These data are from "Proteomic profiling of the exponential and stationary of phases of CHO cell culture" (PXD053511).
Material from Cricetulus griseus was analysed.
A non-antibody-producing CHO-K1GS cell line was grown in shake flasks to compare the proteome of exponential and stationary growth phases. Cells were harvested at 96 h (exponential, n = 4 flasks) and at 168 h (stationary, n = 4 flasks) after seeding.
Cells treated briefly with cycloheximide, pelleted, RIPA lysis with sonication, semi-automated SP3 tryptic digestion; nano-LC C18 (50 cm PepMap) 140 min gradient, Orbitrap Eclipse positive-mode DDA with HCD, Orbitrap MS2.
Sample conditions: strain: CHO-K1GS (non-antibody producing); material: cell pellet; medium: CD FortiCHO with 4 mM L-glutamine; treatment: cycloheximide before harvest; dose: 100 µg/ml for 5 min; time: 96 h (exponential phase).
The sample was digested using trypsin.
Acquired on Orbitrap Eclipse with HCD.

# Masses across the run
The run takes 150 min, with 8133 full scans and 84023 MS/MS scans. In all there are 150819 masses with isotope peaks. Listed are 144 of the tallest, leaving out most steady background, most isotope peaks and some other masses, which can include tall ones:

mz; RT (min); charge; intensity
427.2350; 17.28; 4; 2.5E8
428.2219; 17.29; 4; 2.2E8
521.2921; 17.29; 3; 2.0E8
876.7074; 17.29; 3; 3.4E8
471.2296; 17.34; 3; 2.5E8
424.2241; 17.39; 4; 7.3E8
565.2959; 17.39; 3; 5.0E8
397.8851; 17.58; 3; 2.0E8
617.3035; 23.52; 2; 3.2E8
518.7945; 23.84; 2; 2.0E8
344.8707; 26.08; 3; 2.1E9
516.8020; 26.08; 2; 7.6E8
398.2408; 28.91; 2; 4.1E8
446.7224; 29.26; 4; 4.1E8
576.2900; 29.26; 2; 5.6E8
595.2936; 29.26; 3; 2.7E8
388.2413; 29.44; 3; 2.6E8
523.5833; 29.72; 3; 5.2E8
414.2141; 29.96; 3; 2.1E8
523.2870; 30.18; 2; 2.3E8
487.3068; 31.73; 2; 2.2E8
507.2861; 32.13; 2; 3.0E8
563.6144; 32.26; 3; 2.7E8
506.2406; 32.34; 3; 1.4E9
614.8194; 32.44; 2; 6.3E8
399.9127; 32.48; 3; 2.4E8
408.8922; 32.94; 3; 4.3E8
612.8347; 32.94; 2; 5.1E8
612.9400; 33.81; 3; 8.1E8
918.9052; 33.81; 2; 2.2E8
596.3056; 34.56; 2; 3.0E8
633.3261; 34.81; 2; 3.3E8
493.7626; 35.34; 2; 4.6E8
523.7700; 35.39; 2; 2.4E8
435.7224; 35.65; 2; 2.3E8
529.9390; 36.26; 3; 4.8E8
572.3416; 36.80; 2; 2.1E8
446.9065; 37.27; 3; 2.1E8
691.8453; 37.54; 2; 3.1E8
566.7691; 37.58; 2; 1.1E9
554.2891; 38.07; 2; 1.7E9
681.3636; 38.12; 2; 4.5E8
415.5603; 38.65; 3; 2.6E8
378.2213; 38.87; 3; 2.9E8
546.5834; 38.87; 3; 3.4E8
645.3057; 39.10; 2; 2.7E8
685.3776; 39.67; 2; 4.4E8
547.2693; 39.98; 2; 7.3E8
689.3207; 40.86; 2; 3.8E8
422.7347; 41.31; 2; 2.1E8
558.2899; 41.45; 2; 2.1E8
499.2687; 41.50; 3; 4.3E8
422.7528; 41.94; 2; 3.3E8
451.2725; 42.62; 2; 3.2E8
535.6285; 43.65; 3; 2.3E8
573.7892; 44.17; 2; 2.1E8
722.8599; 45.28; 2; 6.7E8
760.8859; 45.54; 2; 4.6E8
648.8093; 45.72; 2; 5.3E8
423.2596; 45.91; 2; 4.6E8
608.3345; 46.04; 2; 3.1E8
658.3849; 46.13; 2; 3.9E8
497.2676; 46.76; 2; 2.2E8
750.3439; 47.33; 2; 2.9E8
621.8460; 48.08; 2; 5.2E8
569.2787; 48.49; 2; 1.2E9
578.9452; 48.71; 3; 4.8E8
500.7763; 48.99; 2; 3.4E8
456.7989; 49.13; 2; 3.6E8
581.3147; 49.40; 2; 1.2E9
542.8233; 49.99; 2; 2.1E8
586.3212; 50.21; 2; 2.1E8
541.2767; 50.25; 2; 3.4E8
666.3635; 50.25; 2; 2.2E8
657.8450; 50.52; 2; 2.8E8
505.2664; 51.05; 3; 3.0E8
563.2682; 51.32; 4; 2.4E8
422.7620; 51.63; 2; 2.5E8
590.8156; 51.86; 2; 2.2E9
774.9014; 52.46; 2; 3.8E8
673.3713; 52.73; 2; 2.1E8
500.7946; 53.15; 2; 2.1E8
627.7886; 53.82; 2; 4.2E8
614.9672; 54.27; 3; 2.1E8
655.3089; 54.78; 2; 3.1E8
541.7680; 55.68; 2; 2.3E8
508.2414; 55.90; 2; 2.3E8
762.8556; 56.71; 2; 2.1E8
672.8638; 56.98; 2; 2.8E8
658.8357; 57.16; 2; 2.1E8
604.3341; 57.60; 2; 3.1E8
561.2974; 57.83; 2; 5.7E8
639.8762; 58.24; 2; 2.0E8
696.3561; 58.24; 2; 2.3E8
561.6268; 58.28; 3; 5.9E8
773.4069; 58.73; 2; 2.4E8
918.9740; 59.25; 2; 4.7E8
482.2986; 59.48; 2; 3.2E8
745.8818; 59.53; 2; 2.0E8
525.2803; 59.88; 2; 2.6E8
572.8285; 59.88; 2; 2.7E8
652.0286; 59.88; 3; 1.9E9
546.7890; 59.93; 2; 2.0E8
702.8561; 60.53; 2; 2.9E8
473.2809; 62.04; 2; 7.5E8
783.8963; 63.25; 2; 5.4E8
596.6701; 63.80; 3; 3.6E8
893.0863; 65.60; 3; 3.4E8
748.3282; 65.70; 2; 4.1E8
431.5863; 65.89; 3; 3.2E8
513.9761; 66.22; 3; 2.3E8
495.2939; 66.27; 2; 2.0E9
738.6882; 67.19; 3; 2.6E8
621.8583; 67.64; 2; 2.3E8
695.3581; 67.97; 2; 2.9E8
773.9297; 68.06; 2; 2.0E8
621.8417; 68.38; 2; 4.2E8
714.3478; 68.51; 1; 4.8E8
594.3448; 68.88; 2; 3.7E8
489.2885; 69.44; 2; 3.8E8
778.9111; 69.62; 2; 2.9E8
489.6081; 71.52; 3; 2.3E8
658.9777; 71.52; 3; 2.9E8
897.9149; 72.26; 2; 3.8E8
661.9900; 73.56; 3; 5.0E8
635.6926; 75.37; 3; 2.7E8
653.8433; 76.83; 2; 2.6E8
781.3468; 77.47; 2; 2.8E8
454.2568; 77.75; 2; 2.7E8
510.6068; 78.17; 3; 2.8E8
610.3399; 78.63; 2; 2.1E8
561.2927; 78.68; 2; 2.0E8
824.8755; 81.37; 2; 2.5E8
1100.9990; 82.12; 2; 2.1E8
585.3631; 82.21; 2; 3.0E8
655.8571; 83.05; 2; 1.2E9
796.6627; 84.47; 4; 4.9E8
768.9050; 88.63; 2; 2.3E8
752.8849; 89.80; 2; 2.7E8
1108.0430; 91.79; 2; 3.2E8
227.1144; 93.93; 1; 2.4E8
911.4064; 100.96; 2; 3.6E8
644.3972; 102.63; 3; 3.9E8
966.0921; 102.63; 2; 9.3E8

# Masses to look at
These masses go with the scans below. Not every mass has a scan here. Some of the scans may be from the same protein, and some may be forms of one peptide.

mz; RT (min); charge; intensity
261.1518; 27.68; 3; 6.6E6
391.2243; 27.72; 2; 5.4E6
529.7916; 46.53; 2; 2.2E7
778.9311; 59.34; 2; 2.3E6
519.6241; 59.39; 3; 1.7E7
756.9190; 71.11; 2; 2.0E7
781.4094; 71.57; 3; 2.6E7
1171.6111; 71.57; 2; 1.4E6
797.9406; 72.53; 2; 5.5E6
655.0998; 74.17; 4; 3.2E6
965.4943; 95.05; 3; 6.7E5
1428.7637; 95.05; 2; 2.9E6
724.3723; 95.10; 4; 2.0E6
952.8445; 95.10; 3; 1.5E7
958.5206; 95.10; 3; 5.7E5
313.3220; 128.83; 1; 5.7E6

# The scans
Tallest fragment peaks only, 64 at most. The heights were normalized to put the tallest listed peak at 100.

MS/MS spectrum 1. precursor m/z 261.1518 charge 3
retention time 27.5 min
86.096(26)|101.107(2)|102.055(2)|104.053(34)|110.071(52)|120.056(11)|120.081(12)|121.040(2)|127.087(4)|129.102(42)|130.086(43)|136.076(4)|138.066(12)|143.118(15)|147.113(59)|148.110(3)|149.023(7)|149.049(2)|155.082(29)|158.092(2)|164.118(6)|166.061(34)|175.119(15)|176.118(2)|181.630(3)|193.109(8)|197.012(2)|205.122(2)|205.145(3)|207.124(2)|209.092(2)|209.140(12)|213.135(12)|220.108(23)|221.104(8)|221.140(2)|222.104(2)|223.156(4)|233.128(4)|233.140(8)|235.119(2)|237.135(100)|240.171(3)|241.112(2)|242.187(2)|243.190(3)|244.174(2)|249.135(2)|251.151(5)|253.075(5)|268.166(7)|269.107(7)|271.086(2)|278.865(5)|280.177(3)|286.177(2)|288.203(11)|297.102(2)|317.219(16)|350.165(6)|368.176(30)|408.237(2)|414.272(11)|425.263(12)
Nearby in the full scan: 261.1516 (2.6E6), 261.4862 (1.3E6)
Top candidate: VHMPGLK, fairly high, 95%
From: Protein AHNAK2 isoform X2 (Ahnak2, A0A9J7FZR3)
What each peak is: 147.11 y1 | 317.22 y3 | 414.27 y4 | 237.14 b2 | 368.18 b3 | 129.10 y1-18 | 130.09 y1-17 | 242.19 y2-18 | 350.17 b3-18 | 209.14 a2 | 127.09 int PG-28 | 155.08 int PG | 241.11 int HM-28 | 268.17 int PGL | 269.11 int HM | 86.10 imm(L/I) | 101.11 imm(K) | 104.05 imm(M) | 110.07 imm(H)

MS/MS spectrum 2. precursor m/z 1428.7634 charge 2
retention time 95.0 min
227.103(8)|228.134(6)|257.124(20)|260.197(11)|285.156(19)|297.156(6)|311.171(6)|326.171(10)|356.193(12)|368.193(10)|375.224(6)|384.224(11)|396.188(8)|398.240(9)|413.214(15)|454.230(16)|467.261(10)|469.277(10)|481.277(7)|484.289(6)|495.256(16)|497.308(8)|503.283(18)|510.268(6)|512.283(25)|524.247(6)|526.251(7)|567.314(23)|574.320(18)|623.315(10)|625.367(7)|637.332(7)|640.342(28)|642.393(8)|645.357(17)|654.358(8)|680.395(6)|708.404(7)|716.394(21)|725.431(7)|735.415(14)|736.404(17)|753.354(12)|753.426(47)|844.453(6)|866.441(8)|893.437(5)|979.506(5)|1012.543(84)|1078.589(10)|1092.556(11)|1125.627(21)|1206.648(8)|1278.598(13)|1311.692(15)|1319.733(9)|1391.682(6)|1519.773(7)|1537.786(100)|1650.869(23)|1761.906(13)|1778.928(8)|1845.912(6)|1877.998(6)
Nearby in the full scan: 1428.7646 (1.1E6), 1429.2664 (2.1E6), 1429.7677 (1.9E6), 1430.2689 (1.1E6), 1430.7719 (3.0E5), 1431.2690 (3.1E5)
Top candidate: AGQVGVQLPEVQLPEGELPAQAAAGADLK, high, 99%
From: Protein AHNAK2 isoform X2 (Ahnak2, A0A9J7FZR3)
What each peak is: 260.20 y2 | 375.22 y3 | 503.28 y5 | 574.32 y6 | 645.36 y7 | 716.39 y8 | 844.45 y9 | 1012.54 y11 | 1125.63 y12 | 1311.69 y14 | 1537.79 y16 | 1650.87 y17 | 1778.93 y18 | 1878.00 y19 | 257.12 b3 | 356.19 b4 | 413.21 b5 | 512.28 b6 | 640.34 b7 | 753.43 b8 | 1078.59 b11 | 1206.65 b12 | 1319.73 b13 | 1519.77 y16-18 | 1761.91 y18-17 | 396.19 b5-17 | 495.26 b6-17 | 623.32 b7-17 | 735.42 b8-18 | 736.40 b8-17 | 484.29 a6 | 725.43 a8 | 227.10 int PE | 228.13 int QV | 285.16 int GQV | 297.16 int PAQ | 326.17 int PEV | 368.19 int PAQA | 384.22 int QVGV | 398.24 int GVQL | 454.23 int PEVQ | 510.27 int PAQAAA | 526.25 int PEGEL | 567.31 int PEVQL

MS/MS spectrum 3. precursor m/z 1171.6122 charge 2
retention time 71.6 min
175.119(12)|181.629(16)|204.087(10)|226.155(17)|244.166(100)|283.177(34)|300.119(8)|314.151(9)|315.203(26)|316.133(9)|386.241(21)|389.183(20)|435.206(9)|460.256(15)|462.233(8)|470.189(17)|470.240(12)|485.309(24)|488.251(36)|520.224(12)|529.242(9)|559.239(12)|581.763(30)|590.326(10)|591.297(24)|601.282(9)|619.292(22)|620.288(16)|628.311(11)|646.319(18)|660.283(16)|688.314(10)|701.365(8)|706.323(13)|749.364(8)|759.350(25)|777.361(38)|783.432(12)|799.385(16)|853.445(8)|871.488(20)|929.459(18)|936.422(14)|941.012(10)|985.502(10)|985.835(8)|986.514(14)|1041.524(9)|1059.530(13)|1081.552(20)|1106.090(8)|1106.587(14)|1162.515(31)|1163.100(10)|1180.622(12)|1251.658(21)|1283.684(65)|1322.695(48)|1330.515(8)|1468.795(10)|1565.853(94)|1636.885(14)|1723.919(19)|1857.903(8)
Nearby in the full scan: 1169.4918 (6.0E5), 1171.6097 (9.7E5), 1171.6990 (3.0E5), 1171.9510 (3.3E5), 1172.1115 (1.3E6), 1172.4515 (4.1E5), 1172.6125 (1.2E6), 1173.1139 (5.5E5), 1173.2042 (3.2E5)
Top candidate: MPSFGVSAPGKPTVDASLDVAAPK, high, 99%
From: Protein AHNAK2 isoform X2 (Ahnak2, A0A9J7FZR3)
What each peak is: 244.17 y2 | 315.20 y3 | 386.24 y4 | 485.31 y5 | 871.49 y9 | 986.51 y10 | 1283.68 y13 | 1468.80 y15 | 1565.85 y16 | 783.43 y16^2 | 1636.89 y17 | 1723.92 y18 | 1106.09 y23^2 | 316.13 b3 | 520.22 b5 | 619.29 b6 | 706.32 b7 | 777.36 b8 | 1059.53 b11 | 1857.90 b19 | 929.46 b19^2 | 226.16 y2-18 | 601.28 b6-18 | 688.31 b7-18 | 759.35 b8-18 | 1041.52 b11-18 | 591.30 a6 | 749.36 a8 | 1163.10 precursor-17^2 | 283.18 int PGK | 389.18 int PSFG | 488.25 int PSFGV | 1106.59 y23^2 13C

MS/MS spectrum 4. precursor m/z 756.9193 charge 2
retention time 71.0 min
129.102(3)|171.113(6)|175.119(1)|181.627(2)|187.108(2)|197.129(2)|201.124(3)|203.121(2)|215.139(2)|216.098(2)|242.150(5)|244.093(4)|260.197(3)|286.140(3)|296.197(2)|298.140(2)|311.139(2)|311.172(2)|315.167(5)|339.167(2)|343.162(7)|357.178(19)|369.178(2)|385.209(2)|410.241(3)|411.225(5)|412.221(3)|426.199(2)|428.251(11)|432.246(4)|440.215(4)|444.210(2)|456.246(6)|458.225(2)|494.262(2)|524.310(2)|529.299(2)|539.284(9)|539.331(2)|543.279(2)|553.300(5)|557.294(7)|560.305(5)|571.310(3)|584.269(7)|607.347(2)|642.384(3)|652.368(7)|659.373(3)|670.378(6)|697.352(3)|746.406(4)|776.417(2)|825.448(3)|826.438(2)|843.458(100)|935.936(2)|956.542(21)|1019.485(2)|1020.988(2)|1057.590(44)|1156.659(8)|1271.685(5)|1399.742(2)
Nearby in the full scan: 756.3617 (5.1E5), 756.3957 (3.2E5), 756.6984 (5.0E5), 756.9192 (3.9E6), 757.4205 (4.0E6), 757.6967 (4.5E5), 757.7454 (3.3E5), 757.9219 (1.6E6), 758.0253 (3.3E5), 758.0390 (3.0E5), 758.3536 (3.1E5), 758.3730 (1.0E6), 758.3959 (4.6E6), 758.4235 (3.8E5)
Top candidate: LGADVTLPSVQGDLK, high, 99%
From: Protein AHNAK2 isoform X2 (Ahnak2, A0A9J7FZR3)
What each peak is: 260.20 y2 | 432.25 y4 | 560.31 y5 | 659.37 y6 | 746.41 y7 | 843.46 y8 | 956.54 y9 | 1057.59 y10 | 529.30 y10^2 | 1156.66 y11 | 1271.69 y12 | 1399.74 y14 | 171.11 b2 | 242.15 b3 | 357.18 b4 | 456.25 b5 | 557.29 b6 | 670.38 b7 | 129.10 y1-18 | 543.28 y5-17 | 825.45 y8-18 | 826.44 y8-17 | 339.17 b4-18 | 539.28 b6-18 | 652.37 b7-18 | 428.25 a5 | 642.38 a7 | 187.11 int SV | 197.13 int TL-18 | 201.12 int VT | 215.14 int TL | 244.09 int GAD | 286.14 int ADV | 315.17 int SVQ | 343.16 int GADV | 412.22 int PSVQ | 584.27 int PSVQGD

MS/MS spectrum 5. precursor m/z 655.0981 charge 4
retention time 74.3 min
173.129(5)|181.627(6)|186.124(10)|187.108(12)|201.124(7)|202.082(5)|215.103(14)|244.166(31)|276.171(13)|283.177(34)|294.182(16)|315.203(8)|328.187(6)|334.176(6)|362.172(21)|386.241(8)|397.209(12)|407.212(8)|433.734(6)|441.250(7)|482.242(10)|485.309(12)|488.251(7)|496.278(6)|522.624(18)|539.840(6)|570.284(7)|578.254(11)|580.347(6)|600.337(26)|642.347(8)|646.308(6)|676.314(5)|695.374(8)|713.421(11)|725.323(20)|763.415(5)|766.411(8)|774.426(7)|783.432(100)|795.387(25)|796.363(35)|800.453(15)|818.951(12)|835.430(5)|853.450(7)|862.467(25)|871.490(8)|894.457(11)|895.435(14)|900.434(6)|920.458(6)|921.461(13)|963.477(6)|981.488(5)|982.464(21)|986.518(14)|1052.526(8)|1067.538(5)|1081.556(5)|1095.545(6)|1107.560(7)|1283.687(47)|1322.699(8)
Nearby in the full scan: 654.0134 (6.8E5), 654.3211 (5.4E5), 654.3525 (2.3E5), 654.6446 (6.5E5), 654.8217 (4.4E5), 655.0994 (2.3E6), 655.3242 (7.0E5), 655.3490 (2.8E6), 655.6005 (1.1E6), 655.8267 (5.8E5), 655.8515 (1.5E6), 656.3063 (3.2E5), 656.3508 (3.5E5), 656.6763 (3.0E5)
Compared with scan 3, this peptide measures about 275.15 Da heavier. Shared peaks include that scan's y2, y3, y4, y5, y9, y10, y13 and y16^2. Moved by the same mass: that scan's b5 to 795.39 (b7 here), b6 to 894.46 (b8 here), b7 to 981.49 (b9 here), b8 to 1052.53 (b10 here).
Top candidate: FKMPSFGVSAPGKPTVDASLDVAAPK, high, 99%
From: Protein AHNAK2 isoform X2 (Ahnak2, A0A9J7FZR3)
What each peak is: 244.17 y2 | 315.20 y3 | 386.24 y4 | 485.31 y5 | 600.34 y6 | 713.42 y7 | 800.45 y8 | 871.49 y9 | 986.52 y10 | 1283.69 y13 | 642.35 y13^2 | 783.43 y16^2 | 522.62 y16^3 | 818.95 y17^2 | 862.47 y18^2 | 276.17 b2 | 407.21 b3 | 795.39 b7 | 894.46 b8 | 981.49 b9 | 1052.53 b10 | 774.43 y16-18^2 | 963.48 b9-18 | 482.24 b9-18^2 | 1107.56 b22-18^2 | 173.13 int TV-28 | 186.12 int GK | 187.11 int VS | 201.12 int TV | 283.18 int PGK | 488.25 int PSFGV | 580.35 int PGKPTV
Likely also present: DVLSVAFSSDNR (2+), giving 215.10 b2 | 328.19 b3 | 578.25 y5 | 725.32 y6 | 796.36 y7 | 895.44 y8 | 982.46 y9 | 1095.55 y10

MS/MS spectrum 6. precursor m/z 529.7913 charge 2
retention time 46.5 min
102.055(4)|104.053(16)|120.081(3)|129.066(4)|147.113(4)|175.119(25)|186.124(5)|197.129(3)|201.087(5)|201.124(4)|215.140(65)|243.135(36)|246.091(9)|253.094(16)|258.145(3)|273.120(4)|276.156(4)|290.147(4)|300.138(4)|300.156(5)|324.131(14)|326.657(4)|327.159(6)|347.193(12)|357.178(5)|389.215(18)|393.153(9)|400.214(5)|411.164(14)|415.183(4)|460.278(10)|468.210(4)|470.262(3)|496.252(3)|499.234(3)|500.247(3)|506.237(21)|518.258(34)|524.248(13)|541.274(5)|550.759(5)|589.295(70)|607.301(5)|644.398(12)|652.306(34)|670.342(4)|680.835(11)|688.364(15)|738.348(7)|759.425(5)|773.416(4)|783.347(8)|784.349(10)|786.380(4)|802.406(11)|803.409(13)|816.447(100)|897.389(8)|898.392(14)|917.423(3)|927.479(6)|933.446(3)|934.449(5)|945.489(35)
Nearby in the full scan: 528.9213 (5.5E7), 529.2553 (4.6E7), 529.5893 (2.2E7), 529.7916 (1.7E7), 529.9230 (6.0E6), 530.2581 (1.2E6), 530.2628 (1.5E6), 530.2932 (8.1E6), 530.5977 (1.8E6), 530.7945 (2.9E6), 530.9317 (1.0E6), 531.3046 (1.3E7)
Top candidate: LEGDLALAEK, high, 99%
From: Protein AHNAK2 isoform X2 (Ahnak2, A0A9J7FZR3)
What each peak is: 147.11 y1 | 276.16 y2 | 347.19 y3 | 460.28 y4 | 644.40 y6 | 759.43 y7 | 816.45 y8 | 945.49 y9 | 243.14 b2 | 300.16 b3 | 415.18 b4 | 258.15 y2-18 | 400.21 y8-17^2 | 927.48 y9-18 | 215.14 a2 | 357.18 int GDLA | 102.06 imm(E)
Likely also present: DHASIQMNVAEVDR (3+), giving 175.12 y1 | 253.09 b2 | 290.15 y2 | 324.13 b3 | 389.22 y3 | 411.16 b4 | 518.26 y4 | 524.25 b5 | 589.30 y5 | 652.31 b6 | 688.36 y6 | 783.35 b7 | 802.41 y7 | 897.39 b8 | 933.45 y8

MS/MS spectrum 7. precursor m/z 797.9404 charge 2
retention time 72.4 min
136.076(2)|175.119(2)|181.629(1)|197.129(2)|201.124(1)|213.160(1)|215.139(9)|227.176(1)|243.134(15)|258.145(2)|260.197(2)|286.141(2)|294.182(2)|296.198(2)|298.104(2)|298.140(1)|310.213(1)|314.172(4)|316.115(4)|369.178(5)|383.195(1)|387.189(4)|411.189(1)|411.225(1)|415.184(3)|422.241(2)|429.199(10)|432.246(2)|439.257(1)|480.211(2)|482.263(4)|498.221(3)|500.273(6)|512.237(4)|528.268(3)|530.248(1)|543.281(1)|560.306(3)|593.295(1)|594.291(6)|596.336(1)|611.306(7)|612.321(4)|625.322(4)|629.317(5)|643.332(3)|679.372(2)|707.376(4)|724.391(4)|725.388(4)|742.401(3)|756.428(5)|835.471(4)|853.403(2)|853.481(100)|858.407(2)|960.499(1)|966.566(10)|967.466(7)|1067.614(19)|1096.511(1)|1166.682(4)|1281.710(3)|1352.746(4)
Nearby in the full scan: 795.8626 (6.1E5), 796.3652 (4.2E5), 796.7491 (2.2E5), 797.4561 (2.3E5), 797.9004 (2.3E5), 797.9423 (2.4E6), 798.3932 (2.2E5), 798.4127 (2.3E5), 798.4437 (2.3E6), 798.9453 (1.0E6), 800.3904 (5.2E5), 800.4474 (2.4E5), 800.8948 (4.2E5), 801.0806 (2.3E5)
Top candidate: LEADVTLPPVQGDLK, high, 99%
From: Protein AHNAK2 isoform X2 (Ahnak2, A0A9J7FZR3)
What each peak is: 260.20 y2 | 432.25 y4 | 560.31 y5 | 756.43 y7 | 853.48 y8 | 966.57 y9 | 1067.61 y10 | 1166.68 y11 | 1281.71 y12 | 1352.75 y13 | 243.13 b2 | 314.17 b3 | 429.20 b4 | 528.27 b5 | 629.32 b6 | 742.40 b7 | 543.28 y5-17 | 835.47 y8-18 | 411.19 b4-18 | 611.31 b6-18 | 724.39 b7-18 | 215.14 a2 | 500.27 a5 | 197.13 int PV | 201.12 int VT | 286.14 int ADV | 294.18 int PPV | 298.10 int EAD-18 | 316.12 int EAD | 387.19 int ADVT | 415.18 int EADV | 422.24 int PPVQ | 594.29 int PPVQGD

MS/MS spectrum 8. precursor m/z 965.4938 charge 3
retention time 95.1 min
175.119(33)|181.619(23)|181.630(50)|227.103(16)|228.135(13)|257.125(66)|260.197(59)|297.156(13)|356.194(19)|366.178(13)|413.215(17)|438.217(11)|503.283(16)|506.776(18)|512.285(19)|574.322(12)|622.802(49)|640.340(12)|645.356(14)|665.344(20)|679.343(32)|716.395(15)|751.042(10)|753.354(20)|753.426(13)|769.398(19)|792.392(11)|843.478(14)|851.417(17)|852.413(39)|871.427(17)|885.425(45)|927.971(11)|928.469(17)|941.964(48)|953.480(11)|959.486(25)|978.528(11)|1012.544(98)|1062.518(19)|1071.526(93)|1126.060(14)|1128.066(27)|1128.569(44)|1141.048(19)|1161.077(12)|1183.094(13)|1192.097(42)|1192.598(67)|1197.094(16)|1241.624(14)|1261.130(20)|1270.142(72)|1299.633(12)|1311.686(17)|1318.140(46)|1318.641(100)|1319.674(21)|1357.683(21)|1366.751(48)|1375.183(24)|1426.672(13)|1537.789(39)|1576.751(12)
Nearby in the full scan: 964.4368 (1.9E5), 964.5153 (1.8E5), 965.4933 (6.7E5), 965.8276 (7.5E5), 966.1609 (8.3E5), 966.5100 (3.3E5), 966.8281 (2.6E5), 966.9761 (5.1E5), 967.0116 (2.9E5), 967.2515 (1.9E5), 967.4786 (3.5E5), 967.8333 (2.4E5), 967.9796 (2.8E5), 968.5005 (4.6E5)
Compared with scan 2, this peptide measures about 37.95 Da heavier. Shared peaks include that scan's y2, y5, y6, y7, y8, y11, y14 and y16. Moved by the same mass: scan 2's b13 to 1357.68.
Top candidate: AGQVGVQLPEVQLPEGELPAQAAAGADLK + a calcium ion in place of two protons (+37.947 Da) (site open), fairly high, 90%
From: Protein AHNAK2 isoform X2 (Ahnak2, A0A9J7FZR3)
What each peak is: 260.20 y2 | 503.28 y5 | 574.32 y6 | 645.36 y7 | 716.40 y8 | 1012.54 y11 | 506.78 y11^2 | 1311.69 y14 | 1537.79 y16 | 769.40 y16^2 | 1071.53 y21^2 | 1128.07 y22^2 | 1192.10 y23^2 | 1241.62 y24^2 | 1270.14 y25^2 | 1319.67 y26^2 | 257.13 b3 | 356.19 b4 | 413.22 b5 | 512.29 b6 | 640.34 b7 | 753.43 b8 | 1357.68 b13 | 1062.52 y21-18^2 | 1183.09 y23-18^2 | 1261.13 y25-18^2 | 1375.18 y27-17^2 | 959.49 precursor-18^3 | 227.10 int PE | 228.14 int QV | 297.16 int PAQ | 1128.57 y22^2 13C | 1192.60 y23^2 13C

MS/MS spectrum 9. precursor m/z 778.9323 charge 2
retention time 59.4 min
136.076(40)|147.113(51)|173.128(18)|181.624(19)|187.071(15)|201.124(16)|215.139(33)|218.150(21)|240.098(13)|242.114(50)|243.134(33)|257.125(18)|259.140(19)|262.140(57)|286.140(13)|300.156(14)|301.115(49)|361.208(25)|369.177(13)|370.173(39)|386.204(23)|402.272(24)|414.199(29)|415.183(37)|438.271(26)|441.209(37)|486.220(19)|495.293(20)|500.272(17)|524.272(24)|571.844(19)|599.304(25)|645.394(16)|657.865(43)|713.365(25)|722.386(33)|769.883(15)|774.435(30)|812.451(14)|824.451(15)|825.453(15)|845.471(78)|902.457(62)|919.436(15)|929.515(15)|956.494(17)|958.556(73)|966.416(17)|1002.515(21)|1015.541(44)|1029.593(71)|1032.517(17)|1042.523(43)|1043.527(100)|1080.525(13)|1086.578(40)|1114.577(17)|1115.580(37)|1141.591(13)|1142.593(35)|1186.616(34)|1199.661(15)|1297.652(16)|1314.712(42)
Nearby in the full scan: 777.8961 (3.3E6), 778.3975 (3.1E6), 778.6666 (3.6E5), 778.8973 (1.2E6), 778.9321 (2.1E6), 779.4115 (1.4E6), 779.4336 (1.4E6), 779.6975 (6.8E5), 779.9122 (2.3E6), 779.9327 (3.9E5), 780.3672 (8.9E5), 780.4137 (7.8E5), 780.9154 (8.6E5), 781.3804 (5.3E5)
Compared with scan 6, the neutral mass is about 498.28 Da heavier. The peaks in common include that scan's b2, b3, b4 and y1. Shifted by that mass: scan 6's y2 to 774.44 (y7 here), y3 to 845.47 (y8 here), y4 to 958.56 (y9 here).
Top candidate: LEGDLALAEKDLAAK, high, 99%
From: Protein AHNAK2 isoform X2 (Ahnak2, A0A9J7FZR3)
What each peak is: 147.11 y1 | 218.15 y2 | 402.27 y4 | 645.39 y6 | 774.44 y7 | 845.47 y8 | 958.56 y9 | 1029.59 y10 | 571.84 y11^2 | 657.87 y13^2 | 722.39 y14^2 | 243.13 b2 | 300.16 b3 | 415.18 b4 | 599.30 b6 | 201.12 y2-17 | 500.27 y5-17 | 215.14 a2 | 286.14 int GDL

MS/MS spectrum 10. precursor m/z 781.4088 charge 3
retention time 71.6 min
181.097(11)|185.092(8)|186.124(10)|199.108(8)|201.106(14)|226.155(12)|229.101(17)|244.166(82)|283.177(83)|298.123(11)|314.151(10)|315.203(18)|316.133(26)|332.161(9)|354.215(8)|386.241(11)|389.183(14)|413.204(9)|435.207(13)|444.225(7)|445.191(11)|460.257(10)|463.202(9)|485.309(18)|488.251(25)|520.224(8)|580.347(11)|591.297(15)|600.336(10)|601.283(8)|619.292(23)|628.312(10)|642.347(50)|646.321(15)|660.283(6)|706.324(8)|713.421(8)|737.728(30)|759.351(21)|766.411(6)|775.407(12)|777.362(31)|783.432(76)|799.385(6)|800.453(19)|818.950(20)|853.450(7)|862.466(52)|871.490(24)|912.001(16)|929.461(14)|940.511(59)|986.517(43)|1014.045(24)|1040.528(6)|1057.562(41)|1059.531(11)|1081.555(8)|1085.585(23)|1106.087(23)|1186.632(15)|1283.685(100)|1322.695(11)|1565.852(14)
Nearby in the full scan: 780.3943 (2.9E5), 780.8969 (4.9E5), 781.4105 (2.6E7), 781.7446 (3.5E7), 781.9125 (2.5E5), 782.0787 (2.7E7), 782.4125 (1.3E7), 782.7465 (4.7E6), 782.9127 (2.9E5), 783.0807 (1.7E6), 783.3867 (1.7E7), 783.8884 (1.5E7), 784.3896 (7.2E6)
The same neutral mass as scan 3, at another charge and at about the same time. The peaks in common include scan 3's y4, y5, y9, y10, y13, y16, y16^2 and y23^2.
Top candidate: MPSFGVSAPGKPTVDASLDVAAPK, high, 99%
From: Protein AHNAK2 isoform X2 (Ahnak2, A0A9J7FZR3)
What each peak is: 244.17 y2 | 315.20 y3 | 386.24 y4 | 485.31 y5 | 600.34 y6 | 713.42 y7 | 800.45 y8 | 871.49 y9 | 986.52 y10 | 1085.59 y11 | 1186.63 y12 | 1283.69 y13 | 642.35 y13^2 | 1565.85 y16 | 783.43 y16^2 | 818.95 y17^2 | 862.47 y18^2 | 912.00 y19^2 | 940.51 y20^2 | 1014.05 y21^2 | 1057.56 y22^2 | 1106.09 y23^2 | 737.73 y23^3 | 229.10 b2 | 316.13 b3 | 463.20 b4 | 520.22 b5 | 619.29 b6 | 706.32 b7 | 777.36 b8 | 1059.53 b11 | 929.46 b19^2 | 226.16 y2-18 | 298.12 b3-18 | 445.19 b4-18 | 601.28 b6-18 | 759.35 b8-18 | 201.11 a2 | 435.21 a4 | 591.30 a6 | 775.41 precursor-18^3 | 181.10 int PT-18 | 185.09 int PS | 186.12 int GK | 199.11 int PT | 283.18 int PGK | 314.15 int PSF-18 | 332.16 int PSF | 354.22 int APGK | 389.18 int PSFG | 413.20 int PTVD | 488.25 int PSFGV | 580.35 int PGKPTV

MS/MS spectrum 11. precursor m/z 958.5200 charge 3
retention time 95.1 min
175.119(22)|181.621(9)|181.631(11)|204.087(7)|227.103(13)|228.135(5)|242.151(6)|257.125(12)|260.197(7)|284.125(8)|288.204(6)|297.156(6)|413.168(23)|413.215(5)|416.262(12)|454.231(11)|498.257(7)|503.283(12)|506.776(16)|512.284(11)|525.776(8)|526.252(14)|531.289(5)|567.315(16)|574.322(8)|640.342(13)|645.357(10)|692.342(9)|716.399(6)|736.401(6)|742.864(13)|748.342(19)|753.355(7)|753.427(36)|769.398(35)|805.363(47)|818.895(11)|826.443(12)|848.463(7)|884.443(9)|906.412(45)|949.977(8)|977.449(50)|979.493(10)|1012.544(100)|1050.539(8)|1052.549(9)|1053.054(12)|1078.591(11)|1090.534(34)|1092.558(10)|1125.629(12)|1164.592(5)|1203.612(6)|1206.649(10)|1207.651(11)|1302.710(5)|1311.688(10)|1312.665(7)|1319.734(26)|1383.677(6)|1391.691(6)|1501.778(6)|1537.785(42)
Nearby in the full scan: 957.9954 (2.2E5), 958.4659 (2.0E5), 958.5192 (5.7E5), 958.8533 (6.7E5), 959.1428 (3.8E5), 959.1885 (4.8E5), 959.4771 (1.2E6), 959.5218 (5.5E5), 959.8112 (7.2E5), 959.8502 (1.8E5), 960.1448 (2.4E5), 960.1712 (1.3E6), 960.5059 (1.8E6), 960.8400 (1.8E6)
Top candidate: TGQ[Deamidated]VGVILPEVQLPEGELPAQAAAGADLK via the M+1 peak, medium, 75% or TGQVGVILPEVQ[Deamidated]LPEGELPAQAAAGADLK via the M+1 peak, very low, 10%
From: Protein AHNAK2 isoform X2 (Ahnak2, A0A9J7FZR3)
What each peak is for the leading candidate: 260.20 y2 | 503.28 y5 | 574.32 y6 | 645.36 y7 | 716.40 y8 | 1012.54 y11 | 506.78 y11^2 | 1125.63 y12 | 1311.69 y14 | 1537.79 y16 | 769.40 y16^2 | 1052.55 y21^2 | 826.44 y9-18 | 498.26 y11-17^2 | 1206.65 y24-17^2 | 526.25 b6-17 | 284.13 int PEG | 297.16 int PAQ | 413.17 int PEGE | 454.23 int PEVQ | 567.32 int PEVQL | 1053.05 y21^2 13C

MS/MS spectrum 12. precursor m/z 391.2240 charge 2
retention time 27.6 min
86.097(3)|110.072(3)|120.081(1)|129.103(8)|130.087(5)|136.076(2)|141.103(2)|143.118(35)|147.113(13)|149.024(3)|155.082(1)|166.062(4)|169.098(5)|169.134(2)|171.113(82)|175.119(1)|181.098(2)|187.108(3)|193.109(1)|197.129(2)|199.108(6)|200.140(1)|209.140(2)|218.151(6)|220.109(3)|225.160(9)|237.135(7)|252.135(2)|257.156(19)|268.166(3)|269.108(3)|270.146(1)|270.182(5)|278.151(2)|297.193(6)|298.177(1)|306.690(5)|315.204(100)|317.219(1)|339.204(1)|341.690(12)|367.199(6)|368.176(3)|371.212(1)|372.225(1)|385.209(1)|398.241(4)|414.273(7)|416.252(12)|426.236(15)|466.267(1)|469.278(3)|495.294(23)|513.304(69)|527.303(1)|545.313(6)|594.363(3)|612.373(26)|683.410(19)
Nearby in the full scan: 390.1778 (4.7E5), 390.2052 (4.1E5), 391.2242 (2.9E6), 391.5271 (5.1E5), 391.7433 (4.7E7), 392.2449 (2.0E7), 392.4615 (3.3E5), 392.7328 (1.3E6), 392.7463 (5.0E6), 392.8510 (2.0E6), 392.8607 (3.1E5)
The same neutral mass as scan 1, in a different charge state and at about the same time. The peaks in common include that scan's b2, b3, y1, y3 and y4.
Top candidate: VHMPGLK, fairly high, 90%
From: Protein AHNAK2 isoform X2 (Ahnak2, A0A9J7FZR3)
What each peak is: 147.11 y1 | 317.22 y3 | 414.27 y4 | 545.31 y5 | 341.69 y6^2 | 237.14 b2 | 368.18 b3 | 129.10 y1-18 | 130.09 y1-17 | 209.14 a2 | 86.10 imm(L/I) | 110.07 imm(H)
Likely also present: VAVPTPAK (2+), giving 171.11 b2 | 218.15 y2 | 270.18 b3 | 315.20 y3 | 416.25 y4 | 513.30 y5 | 612.37 y6 | 683.41 y7

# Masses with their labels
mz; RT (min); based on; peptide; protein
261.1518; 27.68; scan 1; VHMPGLK; Ahnak2
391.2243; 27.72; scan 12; VHMPGLK; Ahnak2
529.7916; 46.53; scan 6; LEGDLALAEK; Ahnak2
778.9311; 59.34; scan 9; LEGDLALAEKDLAAK; Ahnak2
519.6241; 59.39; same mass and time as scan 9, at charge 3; LEGDLALAEKDLAAK; Ahnak2
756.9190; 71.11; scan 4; LGADVTLPSVQGDLK; Ahnak2
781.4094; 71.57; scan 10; MPSFGVSAPGKPTVDASLDVAAPK; Ahnak2
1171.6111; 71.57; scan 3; MPSFGVSAPGKPTVDASLDVAAPK; Ahnak2
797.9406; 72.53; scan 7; LEADVTLPPVQGDLK; Ahnak2
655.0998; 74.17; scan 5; FKMPSFGVSAPGKPTVDASLDVAAPK; Ahnak2
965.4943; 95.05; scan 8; AGQVGVQLPEVQLPEGELPAQAAAGADLK with a calcium ion in place of two protons (+37.947 Da) (unlocalised); Ahnak2
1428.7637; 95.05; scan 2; AGQVGVQLPEVQLPEGELPAQAAAGADLK; Ahnak2
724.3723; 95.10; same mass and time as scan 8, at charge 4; AGQVGVQLPEVQLPEGELPAQAAAGADLK + a calcium ion in place of two protons (+37.947 Da) (site open); Ahnak2
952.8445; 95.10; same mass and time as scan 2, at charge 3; AGQVGVQLPEVQLPEGELPAQAAAGADLK; Ahnak2
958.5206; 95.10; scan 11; TGQ[Deamidated]VGVILPEVQLPEGELPAQAAAGADLK via the M+1 peak (uncertain); Ahnak2
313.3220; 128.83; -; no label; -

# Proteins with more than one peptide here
- Scans 1, 2, 3, 4, 5, 6, 7, 8, 9, 10, 11 and 12: 9 peptides of Protein AHNAK2 isoform X2 (Ahnak2, A0A9J7FZR3). These scans cover residues 995-1009, 1026-1054, 1060-1066, 1116-1130, 1139-1179 and 1196-1224 of its 6223 residues.